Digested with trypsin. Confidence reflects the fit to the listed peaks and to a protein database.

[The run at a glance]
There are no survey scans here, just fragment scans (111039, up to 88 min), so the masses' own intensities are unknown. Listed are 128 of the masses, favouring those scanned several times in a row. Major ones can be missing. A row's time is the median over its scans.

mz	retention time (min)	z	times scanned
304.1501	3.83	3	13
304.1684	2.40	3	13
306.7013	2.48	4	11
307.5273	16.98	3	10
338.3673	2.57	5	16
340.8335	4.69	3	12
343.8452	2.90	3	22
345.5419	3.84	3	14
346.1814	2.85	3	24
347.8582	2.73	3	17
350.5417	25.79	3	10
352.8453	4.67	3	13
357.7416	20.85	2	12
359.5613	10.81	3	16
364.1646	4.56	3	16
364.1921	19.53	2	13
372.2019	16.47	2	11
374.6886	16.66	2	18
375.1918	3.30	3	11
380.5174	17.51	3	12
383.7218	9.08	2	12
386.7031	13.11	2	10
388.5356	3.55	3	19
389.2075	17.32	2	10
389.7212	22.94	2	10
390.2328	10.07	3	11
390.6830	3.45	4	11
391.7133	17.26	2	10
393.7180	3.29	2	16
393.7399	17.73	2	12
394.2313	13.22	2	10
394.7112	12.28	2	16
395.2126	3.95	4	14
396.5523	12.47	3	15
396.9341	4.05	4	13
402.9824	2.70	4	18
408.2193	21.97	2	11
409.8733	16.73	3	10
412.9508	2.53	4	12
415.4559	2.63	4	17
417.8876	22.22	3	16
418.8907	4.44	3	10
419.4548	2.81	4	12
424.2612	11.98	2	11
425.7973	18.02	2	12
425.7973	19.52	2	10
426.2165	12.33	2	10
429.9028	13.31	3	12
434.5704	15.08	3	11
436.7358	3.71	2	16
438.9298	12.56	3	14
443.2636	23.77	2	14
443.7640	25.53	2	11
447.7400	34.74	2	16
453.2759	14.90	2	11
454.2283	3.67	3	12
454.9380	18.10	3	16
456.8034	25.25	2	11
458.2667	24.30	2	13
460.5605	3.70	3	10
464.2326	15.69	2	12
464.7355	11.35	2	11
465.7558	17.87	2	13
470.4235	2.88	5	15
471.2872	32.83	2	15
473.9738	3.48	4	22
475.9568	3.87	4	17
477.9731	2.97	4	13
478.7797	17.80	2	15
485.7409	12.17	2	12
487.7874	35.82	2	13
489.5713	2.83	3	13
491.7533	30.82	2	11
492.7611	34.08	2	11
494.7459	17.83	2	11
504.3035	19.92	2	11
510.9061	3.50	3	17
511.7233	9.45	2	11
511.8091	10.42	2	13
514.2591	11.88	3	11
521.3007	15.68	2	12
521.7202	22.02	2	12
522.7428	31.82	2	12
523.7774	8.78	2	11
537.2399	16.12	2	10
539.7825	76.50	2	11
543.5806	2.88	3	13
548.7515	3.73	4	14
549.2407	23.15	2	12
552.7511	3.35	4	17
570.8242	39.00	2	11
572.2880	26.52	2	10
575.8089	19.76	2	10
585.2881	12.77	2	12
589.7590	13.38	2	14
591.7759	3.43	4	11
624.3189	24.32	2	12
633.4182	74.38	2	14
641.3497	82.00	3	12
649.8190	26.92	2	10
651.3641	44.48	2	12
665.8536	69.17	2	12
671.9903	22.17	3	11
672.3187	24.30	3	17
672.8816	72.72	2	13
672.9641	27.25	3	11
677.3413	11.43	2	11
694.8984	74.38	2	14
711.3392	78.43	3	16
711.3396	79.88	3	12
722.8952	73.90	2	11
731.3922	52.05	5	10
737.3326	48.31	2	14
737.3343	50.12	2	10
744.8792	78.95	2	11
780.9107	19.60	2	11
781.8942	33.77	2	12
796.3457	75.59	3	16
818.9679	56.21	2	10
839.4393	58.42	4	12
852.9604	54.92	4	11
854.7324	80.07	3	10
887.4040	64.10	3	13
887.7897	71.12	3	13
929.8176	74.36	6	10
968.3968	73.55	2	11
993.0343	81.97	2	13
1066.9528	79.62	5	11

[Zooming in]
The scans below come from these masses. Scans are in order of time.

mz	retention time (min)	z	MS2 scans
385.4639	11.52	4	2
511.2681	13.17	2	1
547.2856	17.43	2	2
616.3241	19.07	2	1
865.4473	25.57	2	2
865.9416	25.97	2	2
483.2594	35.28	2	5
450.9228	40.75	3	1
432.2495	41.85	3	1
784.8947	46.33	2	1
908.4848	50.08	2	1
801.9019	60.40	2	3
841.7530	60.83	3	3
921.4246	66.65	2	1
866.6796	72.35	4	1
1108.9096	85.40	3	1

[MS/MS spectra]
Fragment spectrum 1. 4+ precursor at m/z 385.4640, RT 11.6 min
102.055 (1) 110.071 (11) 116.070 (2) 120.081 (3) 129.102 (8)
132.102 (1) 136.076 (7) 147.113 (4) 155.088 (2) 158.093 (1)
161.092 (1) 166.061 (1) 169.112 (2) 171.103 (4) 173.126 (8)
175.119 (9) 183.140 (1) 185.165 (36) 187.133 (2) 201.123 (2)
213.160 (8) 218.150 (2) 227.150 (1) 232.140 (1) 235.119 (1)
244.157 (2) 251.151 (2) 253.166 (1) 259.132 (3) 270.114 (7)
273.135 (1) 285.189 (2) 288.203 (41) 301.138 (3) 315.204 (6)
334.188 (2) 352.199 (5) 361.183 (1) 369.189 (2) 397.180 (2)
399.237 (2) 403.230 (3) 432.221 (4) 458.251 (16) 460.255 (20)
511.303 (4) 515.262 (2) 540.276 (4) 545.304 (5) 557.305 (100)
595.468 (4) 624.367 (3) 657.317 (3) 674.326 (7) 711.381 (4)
First choice: TIHYISLSTAHPAK [0.99]
Fragment matches: y1+ (147.113) | y2+ (218.150) | y3+ (315.204) | y7+ (711.381) | b3+ (352.199) | b4+ (515.262) | b8++ (458.251) | y1-H2O+ (129.102) | y2-NH3+ (201.123) | b3-H2O+ (334.188) | imm. H (110.071) | imm. Y (136.076)

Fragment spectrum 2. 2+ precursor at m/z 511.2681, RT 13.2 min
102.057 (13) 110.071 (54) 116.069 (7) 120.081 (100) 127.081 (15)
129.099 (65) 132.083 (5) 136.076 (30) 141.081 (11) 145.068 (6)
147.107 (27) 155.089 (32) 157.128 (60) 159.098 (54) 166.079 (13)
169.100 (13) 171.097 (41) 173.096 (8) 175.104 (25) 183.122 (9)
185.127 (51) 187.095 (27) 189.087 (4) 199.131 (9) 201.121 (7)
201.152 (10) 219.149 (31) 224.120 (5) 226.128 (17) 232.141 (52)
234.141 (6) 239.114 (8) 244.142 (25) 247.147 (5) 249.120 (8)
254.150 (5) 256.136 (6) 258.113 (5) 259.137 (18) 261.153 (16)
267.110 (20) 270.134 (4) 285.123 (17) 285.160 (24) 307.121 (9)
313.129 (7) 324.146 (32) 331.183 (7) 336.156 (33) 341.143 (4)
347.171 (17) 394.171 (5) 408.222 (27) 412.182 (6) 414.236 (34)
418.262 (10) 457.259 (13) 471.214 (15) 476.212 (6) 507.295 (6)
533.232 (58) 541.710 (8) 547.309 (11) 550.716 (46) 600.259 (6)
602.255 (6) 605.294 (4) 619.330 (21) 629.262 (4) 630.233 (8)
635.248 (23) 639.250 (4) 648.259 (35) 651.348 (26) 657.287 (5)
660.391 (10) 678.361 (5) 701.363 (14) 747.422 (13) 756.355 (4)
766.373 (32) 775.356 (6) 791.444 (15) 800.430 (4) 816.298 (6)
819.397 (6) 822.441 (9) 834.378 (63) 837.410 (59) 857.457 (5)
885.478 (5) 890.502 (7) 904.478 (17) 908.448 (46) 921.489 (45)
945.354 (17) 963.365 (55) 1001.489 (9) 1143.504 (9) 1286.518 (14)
First choice: IAADGSVFNK [0.99]
Fragment matches: y2+ (261.153) | y3+ (408.222) | y4+ (507.295) | y6+ (651.348) | y7+ (766.373) | y8+ (837.410) | y9+ (908.448) | b2+ (185.127) | y8-H2O+ (819.397) | imm. F (120.081)

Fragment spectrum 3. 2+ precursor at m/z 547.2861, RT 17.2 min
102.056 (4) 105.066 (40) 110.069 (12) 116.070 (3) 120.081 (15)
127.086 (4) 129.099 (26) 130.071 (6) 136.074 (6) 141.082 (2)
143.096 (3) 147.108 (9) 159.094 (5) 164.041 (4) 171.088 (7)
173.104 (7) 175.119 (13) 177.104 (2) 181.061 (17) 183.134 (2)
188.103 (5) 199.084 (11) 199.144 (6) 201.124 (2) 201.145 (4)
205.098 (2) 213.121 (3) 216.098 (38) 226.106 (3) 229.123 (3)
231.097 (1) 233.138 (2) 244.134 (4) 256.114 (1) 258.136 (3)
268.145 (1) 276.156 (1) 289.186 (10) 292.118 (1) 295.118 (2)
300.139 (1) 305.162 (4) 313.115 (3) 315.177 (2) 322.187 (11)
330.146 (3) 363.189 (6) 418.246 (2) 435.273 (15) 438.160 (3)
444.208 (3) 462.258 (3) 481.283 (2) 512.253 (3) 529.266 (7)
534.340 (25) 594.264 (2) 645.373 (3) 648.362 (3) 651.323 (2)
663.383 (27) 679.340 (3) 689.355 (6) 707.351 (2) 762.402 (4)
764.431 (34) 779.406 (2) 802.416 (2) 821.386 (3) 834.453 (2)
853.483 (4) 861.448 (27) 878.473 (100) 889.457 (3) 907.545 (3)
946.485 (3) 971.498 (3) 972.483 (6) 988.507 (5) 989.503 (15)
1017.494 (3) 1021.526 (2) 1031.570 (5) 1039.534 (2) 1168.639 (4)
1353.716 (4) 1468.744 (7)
First choice: SQNTEVIFR [0.99]
Fragment matches: y1+ (175.119) | y2+ (322.187) | y3+ (435.273) | y4+ (534.340) | y5+ (663.383) | y6+ (764.431) | y7+ (878.473) | b2+ (216.098) | y2-NH3+ (305.162) | y3-NH3+ (418.246) | y5-H2O+ (645.373) | y7-NH3+ (861.448) | y8-NH3+ (989.503) | b3-NH3+ (313.115) | a2+ (188.103) | internal-TE (231.097) | internal-NTEV (444.208) | imm. E (102.056) | imm. F (120.081)

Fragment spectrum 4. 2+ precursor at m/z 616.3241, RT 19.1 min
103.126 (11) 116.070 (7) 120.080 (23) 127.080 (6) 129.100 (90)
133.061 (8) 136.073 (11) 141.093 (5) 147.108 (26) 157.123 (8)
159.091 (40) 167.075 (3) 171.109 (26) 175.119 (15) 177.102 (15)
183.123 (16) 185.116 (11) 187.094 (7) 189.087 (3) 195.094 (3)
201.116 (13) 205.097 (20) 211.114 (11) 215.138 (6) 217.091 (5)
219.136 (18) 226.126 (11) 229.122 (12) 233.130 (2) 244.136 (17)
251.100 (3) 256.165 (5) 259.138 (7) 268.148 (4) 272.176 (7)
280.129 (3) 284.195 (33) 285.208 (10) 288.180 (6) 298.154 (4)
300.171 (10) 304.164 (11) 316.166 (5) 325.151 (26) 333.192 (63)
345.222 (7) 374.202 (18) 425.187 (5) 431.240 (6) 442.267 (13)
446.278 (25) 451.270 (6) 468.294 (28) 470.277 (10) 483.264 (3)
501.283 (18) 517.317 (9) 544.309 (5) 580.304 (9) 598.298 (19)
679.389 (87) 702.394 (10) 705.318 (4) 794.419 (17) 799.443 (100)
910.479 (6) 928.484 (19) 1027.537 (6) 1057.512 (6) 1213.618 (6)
First choice: GFVEPSAIQQR [0.99]
Fragment matches: y1+ (175.119) | y3+ (431.240) | y6+ (702.394) | y7+ (799.443) | y8+ (928.484) | y9+ (1027.537) | b2+ (205.097) | b3+ (304.164) | b10+ (1057.512) | y8-H2O+ (910.479) | a2+ (177.102) | imm. F (120.080)

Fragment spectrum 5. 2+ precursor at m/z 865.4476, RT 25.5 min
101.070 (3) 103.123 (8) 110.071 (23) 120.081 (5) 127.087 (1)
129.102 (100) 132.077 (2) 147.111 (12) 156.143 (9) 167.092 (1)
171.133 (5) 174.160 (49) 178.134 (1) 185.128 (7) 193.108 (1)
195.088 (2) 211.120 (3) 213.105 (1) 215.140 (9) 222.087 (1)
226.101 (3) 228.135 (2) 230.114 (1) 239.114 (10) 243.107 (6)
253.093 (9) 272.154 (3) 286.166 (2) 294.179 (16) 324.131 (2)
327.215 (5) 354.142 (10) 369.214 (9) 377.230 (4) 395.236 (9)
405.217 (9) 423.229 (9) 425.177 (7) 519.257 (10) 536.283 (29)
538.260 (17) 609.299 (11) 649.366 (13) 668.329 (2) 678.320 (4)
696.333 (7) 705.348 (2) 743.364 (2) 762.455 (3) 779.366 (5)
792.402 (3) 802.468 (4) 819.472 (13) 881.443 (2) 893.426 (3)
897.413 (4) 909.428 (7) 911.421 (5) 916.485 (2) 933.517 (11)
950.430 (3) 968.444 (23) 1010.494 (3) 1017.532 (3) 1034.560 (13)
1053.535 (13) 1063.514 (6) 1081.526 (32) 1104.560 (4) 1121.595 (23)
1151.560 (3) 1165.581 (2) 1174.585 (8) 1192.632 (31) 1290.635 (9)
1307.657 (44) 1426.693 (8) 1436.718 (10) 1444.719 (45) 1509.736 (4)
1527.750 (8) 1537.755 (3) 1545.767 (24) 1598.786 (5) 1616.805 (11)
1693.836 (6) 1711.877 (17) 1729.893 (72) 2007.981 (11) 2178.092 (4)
First choice: IATHDASTNGLINQFK [0.99]
Fragment matches: y1+ (147.111) | y2+ (294.179) | y4+ (536.283) | y5+ (649.366) | y6+ (762.455) | y7+ (819.472) | y8+ (933.517) | y9+ (1034.560) | y10+ (1121.595) | y11+ (1192.632) | y12+ (1307.657) | y13+ (1444.719) | y14+ (1545.767) | y15+ (1616.805) | b2+ (185.128) | b5+ (538.260) | b6+ (609.299) | b7+ (696.333) | b9+ (911.421) | b10+ (968.444) | b11+ (1081.526) | b14+ (1436.718) | b15++ (792.402) | y1-H2O+ (129.102) | y4-NH3+ (519.257) | y8-NH3+ (916.485) | y9-NH3+ (1017.532) | y10-NH3+ (1104.560) | y14-H2O+ (1527.750) | y15-H2O+ (1598.786) | b7-H2O+ (678.320) | b8-H2O+ (779.366) | b10-H2O+ (950.430) | b11-H2O+ (1063.514) | b13-H2O+ (1290.635) | a11+ (1053.535) | parent+ (1729.893) | internal-TH-CO (211.120) | internal-IN (228.135) | internal-TH (239.114) | internal-NQ (243.107) | internal-HD (253.093) | internal-HDA (324.131) | internal-THD (354.142) | internal-ATHD (425.177) | imm. Q (101.070) | imm. H (110.071) | imm. F (120.081)

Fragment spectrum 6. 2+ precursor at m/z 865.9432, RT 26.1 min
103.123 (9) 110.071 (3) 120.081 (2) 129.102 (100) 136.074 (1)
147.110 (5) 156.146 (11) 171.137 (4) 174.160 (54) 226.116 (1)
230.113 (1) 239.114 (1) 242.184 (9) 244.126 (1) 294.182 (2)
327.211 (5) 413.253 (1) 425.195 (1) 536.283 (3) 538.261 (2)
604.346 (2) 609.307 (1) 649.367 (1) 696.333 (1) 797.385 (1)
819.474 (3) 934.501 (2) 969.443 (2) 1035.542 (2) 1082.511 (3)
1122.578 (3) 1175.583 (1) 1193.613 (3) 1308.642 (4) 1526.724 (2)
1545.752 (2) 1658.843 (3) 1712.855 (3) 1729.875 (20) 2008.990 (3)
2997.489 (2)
Compared with scan 5, the neutral mass is about 0.99 Da heavier. Shared peaks include that scan's b5+, b6+, b7+, y2+, y4+, y5+ and y7+. Shifted by that mass: that scan's b11+ to 1082.511, y8+ to 934.501, y9+ to 1035.542, y10+ to 1122.578, y11+ to 1193.613.
First choice: IATHDASTN(+0.98)GLINQFK [0.90]
Fragment matches: y2+ (294.182) | y4+ (536.283) | y5+ (649.367) | y7+ (819.474) | y8+ (934.501) | y9+ (1035.542) | y10+ (1122.578) | y11+ (1193.613) | y12+ (1308.642) | b5+ (538.261) | b6+ (609.307) | b7+ (696.333) | b8+ (797.385) | b11+ (1082.511) | y1-H2O+ (129.102) | imm. H (110.071) | imm. F (120.081)

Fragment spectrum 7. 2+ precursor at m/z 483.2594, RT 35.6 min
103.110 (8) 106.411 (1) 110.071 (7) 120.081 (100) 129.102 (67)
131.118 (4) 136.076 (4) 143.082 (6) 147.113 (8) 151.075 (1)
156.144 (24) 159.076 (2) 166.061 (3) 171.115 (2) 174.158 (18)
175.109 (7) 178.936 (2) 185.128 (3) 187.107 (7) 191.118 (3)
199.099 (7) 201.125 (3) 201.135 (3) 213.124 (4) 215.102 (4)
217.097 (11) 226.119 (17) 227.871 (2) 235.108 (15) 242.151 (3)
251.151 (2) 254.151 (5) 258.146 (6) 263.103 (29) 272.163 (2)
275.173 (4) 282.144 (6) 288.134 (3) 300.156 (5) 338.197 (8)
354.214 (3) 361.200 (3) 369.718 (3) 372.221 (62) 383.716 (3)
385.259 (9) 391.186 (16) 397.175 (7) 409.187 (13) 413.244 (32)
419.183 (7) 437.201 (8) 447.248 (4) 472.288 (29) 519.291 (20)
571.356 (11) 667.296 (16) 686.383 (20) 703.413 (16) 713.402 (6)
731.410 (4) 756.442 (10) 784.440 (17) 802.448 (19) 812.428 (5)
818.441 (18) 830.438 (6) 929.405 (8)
First choice: FDALFPQK [0.99]
Fragment matches: y1+ (147.113) | y2+ (275.173) | y3+ (372.221) | y4+ (519.291) | y6+ (703.413) | y7+ (818.441) | b2+ (263.103) | y1-H2O+ (129.102) | y2-NH3+ (258.146) | y3-H2O+ (354.214) | y6-NH3+ (686.383) | a2+ (235.108) | internal-DAL (300.156) | imm. F (120.081)

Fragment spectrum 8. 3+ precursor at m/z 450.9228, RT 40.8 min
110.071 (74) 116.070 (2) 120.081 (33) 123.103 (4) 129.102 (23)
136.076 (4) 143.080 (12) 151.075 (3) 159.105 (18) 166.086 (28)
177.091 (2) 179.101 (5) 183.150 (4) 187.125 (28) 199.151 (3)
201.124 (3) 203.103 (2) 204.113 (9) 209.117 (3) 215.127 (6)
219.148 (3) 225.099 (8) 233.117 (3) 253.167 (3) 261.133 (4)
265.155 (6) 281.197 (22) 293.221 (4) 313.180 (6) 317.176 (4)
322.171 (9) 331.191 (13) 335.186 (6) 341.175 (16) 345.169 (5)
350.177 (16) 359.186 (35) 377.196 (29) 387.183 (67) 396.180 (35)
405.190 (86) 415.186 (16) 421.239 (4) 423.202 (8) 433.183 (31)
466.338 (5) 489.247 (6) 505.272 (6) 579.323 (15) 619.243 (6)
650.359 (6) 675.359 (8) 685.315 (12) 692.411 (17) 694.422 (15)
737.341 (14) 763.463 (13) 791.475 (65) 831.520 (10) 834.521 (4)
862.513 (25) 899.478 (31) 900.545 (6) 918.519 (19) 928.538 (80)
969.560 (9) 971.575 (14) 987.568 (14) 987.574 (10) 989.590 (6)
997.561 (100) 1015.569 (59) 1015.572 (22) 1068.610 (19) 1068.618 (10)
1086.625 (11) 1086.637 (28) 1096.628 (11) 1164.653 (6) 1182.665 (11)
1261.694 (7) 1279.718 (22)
First choice: APIRPDIVHSVF [0.65]
Fragment matches: y1+ (166.086) | y2+ (265.155) | y4+ (489.247) | y10+ (1182.665) | y11+ (1279.718) | b6+ (650.359) | b8+ (862.513) | y10-H2O+ (1164.653) | y11-H2O+ (1261.694) | b6-NH3++ (317.176) | a8+ (834.521) | imm. H (110.071) | imm. F (120.081)

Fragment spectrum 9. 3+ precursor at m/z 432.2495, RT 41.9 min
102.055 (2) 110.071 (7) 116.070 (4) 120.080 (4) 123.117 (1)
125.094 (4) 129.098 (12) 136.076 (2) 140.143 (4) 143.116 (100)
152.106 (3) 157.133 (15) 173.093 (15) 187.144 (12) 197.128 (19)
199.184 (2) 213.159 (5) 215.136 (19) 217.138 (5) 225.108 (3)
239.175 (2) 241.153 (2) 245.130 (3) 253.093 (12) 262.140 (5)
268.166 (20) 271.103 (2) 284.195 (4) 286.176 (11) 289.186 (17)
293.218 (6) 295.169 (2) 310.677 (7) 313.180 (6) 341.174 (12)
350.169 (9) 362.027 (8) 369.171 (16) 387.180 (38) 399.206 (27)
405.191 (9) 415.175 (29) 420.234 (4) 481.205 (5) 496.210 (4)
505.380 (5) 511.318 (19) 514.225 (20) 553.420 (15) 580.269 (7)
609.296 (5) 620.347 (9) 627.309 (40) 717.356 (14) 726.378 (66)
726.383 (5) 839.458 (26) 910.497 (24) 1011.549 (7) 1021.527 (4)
First choice: GLLTAIVIDHDK [0.99]
Fragment matches: y2+ (262.140) | y4+ (514.225) | y5+ (627.309) | y6+ (726.378) | y7+ (839.458) | y7++ (420.234) | y8+ (910.497) | y9+ (1011.549) | b3+ (284.195) | y4-H2O+ (496.210) | y5-H2O+ (609.296) | a2+ (143.116) | internal-TA (173.093) | internal-IV (213.159) | internal-DH (253.093) | internal-LTA-H2O (268.166) | internal-LTA (286.176) | internal-IDHD (481.205) | imm. H (110.071)

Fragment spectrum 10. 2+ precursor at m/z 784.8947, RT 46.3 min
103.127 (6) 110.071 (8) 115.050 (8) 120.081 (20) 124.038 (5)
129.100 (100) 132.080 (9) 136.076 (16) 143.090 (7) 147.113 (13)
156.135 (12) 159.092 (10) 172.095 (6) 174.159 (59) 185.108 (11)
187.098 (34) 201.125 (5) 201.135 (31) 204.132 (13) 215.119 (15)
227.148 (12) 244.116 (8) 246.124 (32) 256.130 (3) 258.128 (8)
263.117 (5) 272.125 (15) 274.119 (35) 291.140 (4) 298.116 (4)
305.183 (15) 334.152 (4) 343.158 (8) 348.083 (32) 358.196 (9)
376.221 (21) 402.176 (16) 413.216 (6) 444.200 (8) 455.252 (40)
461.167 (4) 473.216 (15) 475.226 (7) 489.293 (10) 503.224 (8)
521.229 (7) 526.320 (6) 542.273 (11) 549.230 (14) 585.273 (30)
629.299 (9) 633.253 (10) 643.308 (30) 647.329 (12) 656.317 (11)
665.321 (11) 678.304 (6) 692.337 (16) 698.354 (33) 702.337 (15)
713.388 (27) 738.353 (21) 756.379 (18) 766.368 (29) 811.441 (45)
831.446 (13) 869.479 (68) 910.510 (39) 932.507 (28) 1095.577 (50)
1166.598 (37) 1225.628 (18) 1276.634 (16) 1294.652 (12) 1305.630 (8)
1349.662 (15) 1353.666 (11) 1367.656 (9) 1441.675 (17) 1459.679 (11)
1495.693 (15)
First choice: SWQAYTDNLLATGK isolated at M+1 [0.99]
Fragment matches: y1+ (147.113) | y2+ (204.132) | y3+ (305.183) | y4+ (376.221) | y8+ (831.446) | y9+ (932.507) | y10+ (1095.577) | y11+ (1166.598) | y12+ (1294.652) | b2+ (274.119) | b3+ (402.176) | b4+ (473.216) | y12-H2O+ (1276.634) | a2+ (246.124) | imm. Y (136.076) | imm. W (159.092)

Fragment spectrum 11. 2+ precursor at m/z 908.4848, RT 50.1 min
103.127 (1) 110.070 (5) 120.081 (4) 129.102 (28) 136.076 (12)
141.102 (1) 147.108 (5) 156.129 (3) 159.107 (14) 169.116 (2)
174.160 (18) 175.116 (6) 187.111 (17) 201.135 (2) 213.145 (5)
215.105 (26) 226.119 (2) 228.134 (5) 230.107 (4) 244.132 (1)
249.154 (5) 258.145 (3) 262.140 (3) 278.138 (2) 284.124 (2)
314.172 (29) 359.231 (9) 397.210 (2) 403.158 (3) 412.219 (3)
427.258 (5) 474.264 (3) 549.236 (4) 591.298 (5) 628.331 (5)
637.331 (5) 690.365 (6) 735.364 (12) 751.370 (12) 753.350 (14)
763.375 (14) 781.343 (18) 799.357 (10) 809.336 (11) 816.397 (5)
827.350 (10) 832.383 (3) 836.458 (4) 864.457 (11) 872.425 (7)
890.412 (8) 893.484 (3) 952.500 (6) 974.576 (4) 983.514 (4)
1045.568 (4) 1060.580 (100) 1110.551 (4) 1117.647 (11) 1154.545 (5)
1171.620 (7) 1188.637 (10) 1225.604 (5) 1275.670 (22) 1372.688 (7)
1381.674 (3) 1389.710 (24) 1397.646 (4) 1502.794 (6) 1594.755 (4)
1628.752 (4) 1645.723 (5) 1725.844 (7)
First choice: DVVLNSQPVLNYDALR [0.99]
Fragment matches: y4+ (474.264) | y5+ (637.331) | y6+ (751.370) | y7+ (864.457) | y9+ (1060.580) | y10+ (1188.637) | y11+ (1275.670) | y12+ (1389.710) | y13+ (1502.794) | b2+ (215.105) | b3+ (314.172) | b4+ (427.258) | b6+ (628.331) | b9+ (952.500) | y10-NH3+ (1171.620) | y12-NH3+ (1372.688) | internal-QP (226.119) | internal-LN (228.134) | internal-SQPV (412.219) | imm. Y (136.076)

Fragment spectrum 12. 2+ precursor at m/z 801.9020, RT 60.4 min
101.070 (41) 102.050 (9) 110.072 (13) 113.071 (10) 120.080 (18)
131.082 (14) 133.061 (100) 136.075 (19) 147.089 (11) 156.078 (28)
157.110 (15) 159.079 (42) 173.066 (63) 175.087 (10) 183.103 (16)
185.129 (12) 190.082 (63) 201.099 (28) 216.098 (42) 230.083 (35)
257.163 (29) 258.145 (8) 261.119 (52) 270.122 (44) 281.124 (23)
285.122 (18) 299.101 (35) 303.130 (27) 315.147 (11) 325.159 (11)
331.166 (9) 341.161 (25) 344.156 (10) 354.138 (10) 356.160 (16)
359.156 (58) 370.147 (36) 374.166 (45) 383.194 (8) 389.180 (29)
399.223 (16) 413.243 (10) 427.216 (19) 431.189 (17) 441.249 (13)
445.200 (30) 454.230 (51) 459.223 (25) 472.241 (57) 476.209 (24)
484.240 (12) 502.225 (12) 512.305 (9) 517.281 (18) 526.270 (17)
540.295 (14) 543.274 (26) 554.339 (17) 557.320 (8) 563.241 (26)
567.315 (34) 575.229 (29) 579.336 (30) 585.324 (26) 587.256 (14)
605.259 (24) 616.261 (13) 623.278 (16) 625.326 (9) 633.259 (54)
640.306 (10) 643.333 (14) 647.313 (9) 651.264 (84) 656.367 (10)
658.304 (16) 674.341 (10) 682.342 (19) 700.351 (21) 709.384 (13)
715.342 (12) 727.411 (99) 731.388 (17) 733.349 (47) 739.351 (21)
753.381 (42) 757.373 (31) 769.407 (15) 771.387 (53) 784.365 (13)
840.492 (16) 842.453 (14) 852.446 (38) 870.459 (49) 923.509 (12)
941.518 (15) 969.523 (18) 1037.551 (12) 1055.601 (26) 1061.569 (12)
First choice: GTEALLDAVVASSQAGN [0.99]
Fragment matches: y1+ (133.061) | y2+ (190.082) | y3+ (261.119) | y4+ (389.180) | y5+ (476.209) | y6+ (563.241) | y8+ (733.349) | b2+ (159.079) | b4+ (359.156) | b5+ (472.241) | b6+ (585.324) | b7+ (700.351) | b8+ (771.387) | b9+ (870.459) | b10+ (969.523) | y8-H2O+ (715.342) | b5-H2O+ (454.230) | b6-H2O+ (567.315) | b7-H2O+ (682.342) | b8-H2O+ (753.381) | b9-H2O+ (852.446) | a2+ (131.082) | internal-VAS (258.145) | internal-SSQ (303.130) | internal-SQAG (344.156) | internal-ASSQ (374.166) | internal-LDAV (399.223) | imm. Q (101.070)

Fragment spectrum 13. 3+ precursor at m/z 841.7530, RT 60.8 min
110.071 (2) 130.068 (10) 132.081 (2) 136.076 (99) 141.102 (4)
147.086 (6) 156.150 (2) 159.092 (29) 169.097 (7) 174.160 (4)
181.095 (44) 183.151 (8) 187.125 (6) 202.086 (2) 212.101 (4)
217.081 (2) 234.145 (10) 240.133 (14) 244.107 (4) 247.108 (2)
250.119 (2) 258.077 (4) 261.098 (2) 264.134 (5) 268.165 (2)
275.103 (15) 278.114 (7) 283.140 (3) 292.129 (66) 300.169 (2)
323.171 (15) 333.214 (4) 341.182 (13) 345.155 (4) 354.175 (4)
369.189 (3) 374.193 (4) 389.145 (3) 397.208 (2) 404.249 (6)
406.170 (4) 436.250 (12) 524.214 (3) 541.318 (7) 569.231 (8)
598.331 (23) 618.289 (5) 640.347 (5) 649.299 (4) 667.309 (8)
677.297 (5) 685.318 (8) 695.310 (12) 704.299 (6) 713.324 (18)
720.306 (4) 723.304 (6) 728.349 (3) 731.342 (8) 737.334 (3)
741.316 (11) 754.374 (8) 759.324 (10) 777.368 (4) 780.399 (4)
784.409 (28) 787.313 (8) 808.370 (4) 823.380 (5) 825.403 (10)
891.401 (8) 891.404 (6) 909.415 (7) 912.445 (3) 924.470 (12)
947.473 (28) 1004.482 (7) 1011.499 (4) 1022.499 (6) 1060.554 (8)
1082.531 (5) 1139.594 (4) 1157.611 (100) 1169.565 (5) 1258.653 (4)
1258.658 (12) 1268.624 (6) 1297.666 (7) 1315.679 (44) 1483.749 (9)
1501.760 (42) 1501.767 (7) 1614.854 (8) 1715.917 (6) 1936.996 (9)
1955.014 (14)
First choice: YQYNPAATIWGTPLYWGHAVSK [0.98]
Fragment matches: y2+ (234.145) | y3+ (333.214) | y4+ (404.249) | y5+ (541.318) | y6+ (598.331) | y7+ (784.409) | y8+ (947.473) | y9+ (1060.554) | y10+ (1157.611) | y11+ (1258.658) | y12+ (1315.679) | y13+ (1501.760) | y14+ (1614.854) | y15+ (1715.917) | y18+ (1955.014) | b2+ (292.129) | b4+ (569.231) | b6+ (737.334) | b7+ (808.370) | b8+ (909.415) | b9+ (1022.499) | y10-H2O+ (1139.594) | y12-H2O+ (1297.666) | y13-H2O+ (1483.749) | y18-H2O+ (1936.996) | b2-NH3+ (275.103) | b6-NH3+ (720.306) | b8-H2O+ (891.401) | b9-H2O+ (1004.482) | a2+ (264.134) | internal-PA-CO (141.102) | internal-PA (169.097) | internal-PAA (240.133) | internal-WG (244.107) | internal-YN-CO (250.119) | internal-YN (278.114) | internal-NPA (283.140) | internal-IW (300.169) | internal-PAAT (341.182) | internal-WGT (345.155) | internal-NPAA (354.175) | internal-QYN (406.170) | internal-PAATIW (640.347) | imm. H (110.071) | imm. Y (136.076) | imm. W (159.092)

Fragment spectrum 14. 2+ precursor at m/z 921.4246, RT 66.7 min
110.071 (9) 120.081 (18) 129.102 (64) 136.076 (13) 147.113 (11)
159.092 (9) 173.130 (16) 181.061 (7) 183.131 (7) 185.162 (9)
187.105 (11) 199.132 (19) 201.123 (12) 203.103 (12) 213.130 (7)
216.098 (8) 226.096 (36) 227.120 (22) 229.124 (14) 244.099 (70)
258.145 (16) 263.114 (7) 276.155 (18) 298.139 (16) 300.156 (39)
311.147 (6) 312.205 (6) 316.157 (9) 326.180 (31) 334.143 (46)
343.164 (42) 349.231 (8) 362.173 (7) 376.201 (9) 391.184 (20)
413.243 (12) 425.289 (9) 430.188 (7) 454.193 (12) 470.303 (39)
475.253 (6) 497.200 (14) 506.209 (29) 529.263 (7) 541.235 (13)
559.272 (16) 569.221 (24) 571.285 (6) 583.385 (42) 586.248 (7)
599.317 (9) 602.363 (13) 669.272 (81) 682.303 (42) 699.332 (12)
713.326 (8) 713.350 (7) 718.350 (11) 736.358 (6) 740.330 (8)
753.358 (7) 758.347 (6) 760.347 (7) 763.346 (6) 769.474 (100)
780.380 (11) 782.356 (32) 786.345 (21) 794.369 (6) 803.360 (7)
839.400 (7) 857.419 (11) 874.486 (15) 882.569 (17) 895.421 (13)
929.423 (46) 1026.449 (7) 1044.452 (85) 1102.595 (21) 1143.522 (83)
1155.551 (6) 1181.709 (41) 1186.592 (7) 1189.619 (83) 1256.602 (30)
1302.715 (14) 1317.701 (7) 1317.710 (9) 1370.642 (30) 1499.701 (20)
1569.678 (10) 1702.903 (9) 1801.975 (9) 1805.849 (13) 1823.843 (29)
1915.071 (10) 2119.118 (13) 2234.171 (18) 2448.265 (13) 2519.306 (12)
First choice: QDVENLVDFIYDDEK [0.99]
Fragment matches: y1+ (147.113) | y2+ (276.155) | y3+ (391.184) | y4+ (506.209) | y5+ (669.272) | y6+ (782.356) | y7+ (929.423) | y8+ (1044.452) | y9+ (1143.522) | y10+ (1256.602) | y11+ (1370.642) | y12+ (1499.701) | b3+ (343.164) | b5+ (586.248) | b6+ (699.332) | y1-H2O+ (129.102) | y2-H2O+ (258.145) | y8-H2O+ (1026.449) | b4-H2O+ (454.193) | b5-NH3+ (569.221) | b6-NH3+ (682.303) | b7-H2O+ (780.380) | b8-H2O+ (895.421) | a2+ (216.098) | internal-VDF (362.173) | internal-LVDF (475.253) | imm. F (120.081) | imm. Y (136.076)

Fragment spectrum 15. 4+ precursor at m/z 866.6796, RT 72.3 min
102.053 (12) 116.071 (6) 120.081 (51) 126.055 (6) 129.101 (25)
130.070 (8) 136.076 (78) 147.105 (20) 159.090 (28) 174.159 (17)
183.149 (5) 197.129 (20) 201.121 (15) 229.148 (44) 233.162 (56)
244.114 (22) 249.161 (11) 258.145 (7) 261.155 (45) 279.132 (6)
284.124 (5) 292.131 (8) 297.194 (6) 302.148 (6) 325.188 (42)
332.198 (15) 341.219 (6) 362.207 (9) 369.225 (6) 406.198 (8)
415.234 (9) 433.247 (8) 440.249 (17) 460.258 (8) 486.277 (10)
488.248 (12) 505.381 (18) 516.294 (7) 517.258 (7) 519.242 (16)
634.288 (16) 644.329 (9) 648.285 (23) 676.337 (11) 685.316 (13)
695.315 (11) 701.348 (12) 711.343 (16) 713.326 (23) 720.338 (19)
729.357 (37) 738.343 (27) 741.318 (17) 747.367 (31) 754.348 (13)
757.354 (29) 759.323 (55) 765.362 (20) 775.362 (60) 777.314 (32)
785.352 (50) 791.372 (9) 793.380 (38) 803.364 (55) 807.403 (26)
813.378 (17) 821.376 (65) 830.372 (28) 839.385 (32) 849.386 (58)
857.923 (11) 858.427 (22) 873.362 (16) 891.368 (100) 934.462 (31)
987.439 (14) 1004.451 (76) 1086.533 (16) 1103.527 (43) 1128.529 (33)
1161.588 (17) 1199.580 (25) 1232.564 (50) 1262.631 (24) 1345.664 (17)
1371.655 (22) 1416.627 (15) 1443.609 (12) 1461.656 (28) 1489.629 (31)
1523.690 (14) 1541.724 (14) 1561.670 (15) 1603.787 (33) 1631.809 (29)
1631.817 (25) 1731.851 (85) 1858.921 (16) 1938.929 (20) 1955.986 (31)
First choice: LFATAGTADFISEHGIPVQYLEVLNEENEEK [0.90]
Fragment matches: y4+ (519.242) | y5+ (648.285) | y6+ (777.314) | y7+ (891.368) | y8+ (1004.451) | y9+ (1103.527) | y10+ (1232.564) | y11+ (1345.664) | b2+ (261.155) | b3+ (332.198) | b4+ (433.247) | b16+ (1631.809) | b19+ (1955.986) | y1-H2O+ (129.101) | y2-H2O+ (258.145) | y2-NH3++ (130.070) | y6-H2O+ (759.323) | y7-H2O+ (873.362) | y8-NH3+ (987.439) | b4-H2O+ (415.234) | b5-H2O+ (486.277) | b16-H2O++ (807.403) | a2+ (233.162) | internal-PVQ (325.188) | internal-YLE (406.198) | internal-PVQY (488.248) | imm. F (120.081) | imm. Y (136.076)

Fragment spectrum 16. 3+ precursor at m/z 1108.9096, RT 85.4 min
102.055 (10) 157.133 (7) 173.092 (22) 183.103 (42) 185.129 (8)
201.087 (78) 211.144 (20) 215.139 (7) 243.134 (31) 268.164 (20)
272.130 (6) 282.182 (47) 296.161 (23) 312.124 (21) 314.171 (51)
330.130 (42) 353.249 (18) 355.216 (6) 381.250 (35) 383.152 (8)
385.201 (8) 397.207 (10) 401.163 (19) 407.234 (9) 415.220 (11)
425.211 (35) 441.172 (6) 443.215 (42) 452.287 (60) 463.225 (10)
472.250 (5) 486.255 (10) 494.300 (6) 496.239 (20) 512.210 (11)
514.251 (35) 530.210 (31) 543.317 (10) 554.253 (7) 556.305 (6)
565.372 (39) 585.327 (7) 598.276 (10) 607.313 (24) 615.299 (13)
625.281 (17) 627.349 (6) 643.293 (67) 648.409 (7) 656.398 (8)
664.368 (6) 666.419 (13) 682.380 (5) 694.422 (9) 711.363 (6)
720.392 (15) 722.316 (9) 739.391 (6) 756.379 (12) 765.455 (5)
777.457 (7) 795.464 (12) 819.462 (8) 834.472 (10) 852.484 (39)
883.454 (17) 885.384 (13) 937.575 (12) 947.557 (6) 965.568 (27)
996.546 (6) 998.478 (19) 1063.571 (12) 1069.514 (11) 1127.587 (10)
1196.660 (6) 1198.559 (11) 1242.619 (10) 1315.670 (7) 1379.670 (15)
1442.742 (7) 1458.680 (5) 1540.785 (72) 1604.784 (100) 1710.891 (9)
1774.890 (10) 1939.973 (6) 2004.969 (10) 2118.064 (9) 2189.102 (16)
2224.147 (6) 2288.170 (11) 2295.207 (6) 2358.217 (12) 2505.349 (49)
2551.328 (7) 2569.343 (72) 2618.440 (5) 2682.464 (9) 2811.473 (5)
First choice: EAIEAEIPLAVAITEGIPQHDMLYIAEM(+15.99)LK [0.99]
Fragment matches: y3+ (407.234) | y5+ (607.313) | y6+ (720.392) | y7+ (883.454) | y8+ (996.546) | y9+ (1127.587) | y10+ (1242.619) | y11+ (1379.670) | y13+ (1604.784) | y15+ (1774.890) | y17+ (2004.969) | y18+ (2118.064) | y19+ (2189.102) | y20+ (2288.170) | y23+ (2569.343) | y25+ (2811.473) | b2+ (201.087) | b3+ (314.171) | b4+ (443.215) | b5+ (514.251) | b6+ (643.293) | b7+ (756.379) | y5-CH4SO+ (543.317) | y6-CH4SO+ (656.398) | y7-CH4SO+ (819.462) | y11-CH4SO+ (1315.670) | y13-CH4SO+ (1540.785) | y15-CH4SO+ (1710.891) | y21-CH4SO+ (2295.207) | y23-CH4SO+ (2505.349) | y23-H2O+ (2551.328) | y24-CH4SO+ (2618.440) | b3-H2O+ (296.161) | b5-H2O+ (496.239) | b6-H2O+ (625.281) | a1+ (102.055) | a2+ (173.092) | a4+ (415.220) | a5+ (486.255) | a6+ (615.299) | internal-AI-CO (157.133) | internal-AI (185.129) | internal-IP (211.144) | internal-IT (215.139) | internal-IE (243.134) | internal-GIP (268.164) | internal-PLA (282.182) | internal-EAE (330.130) | internal-PLAV (381.250) | internal-EGIP (397.207) | internal-PLAVA (452.287) | internal-PLAVAI (565.372)

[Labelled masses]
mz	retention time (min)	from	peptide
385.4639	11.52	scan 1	TIHYISLSTAHPAK
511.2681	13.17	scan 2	IAADGSVFNK
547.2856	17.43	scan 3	SQNTEVIFR
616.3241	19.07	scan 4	GFVEPSAIQQR
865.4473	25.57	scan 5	IATHDASTNGLINQFK
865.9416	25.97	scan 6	IATHDASTN(+0.98)GLINQFK
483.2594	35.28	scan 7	FDALFPQK
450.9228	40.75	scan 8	APIRPDIVHSVF (uncertain)
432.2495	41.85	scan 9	GLLTAIVIDHDK
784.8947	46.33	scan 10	SWQAYTDNLLATGK isolated at M+1
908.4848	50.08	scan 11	DVVLNSQPVLNYDALR
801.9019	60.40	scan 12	GTEALLDAVVASSQAGN
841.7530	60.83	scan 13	YQYNPAATIWGTPLYWGHAVSK
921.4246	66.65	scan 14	QDVENLVDFIYDDEK
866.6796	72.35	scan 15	LFATAGTADFISEHGIPVQYLEVLNEENEEK
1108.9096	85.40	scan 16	EAIEAEIPLAVAITEGIPQHDMLYIAEM(+15.99)LK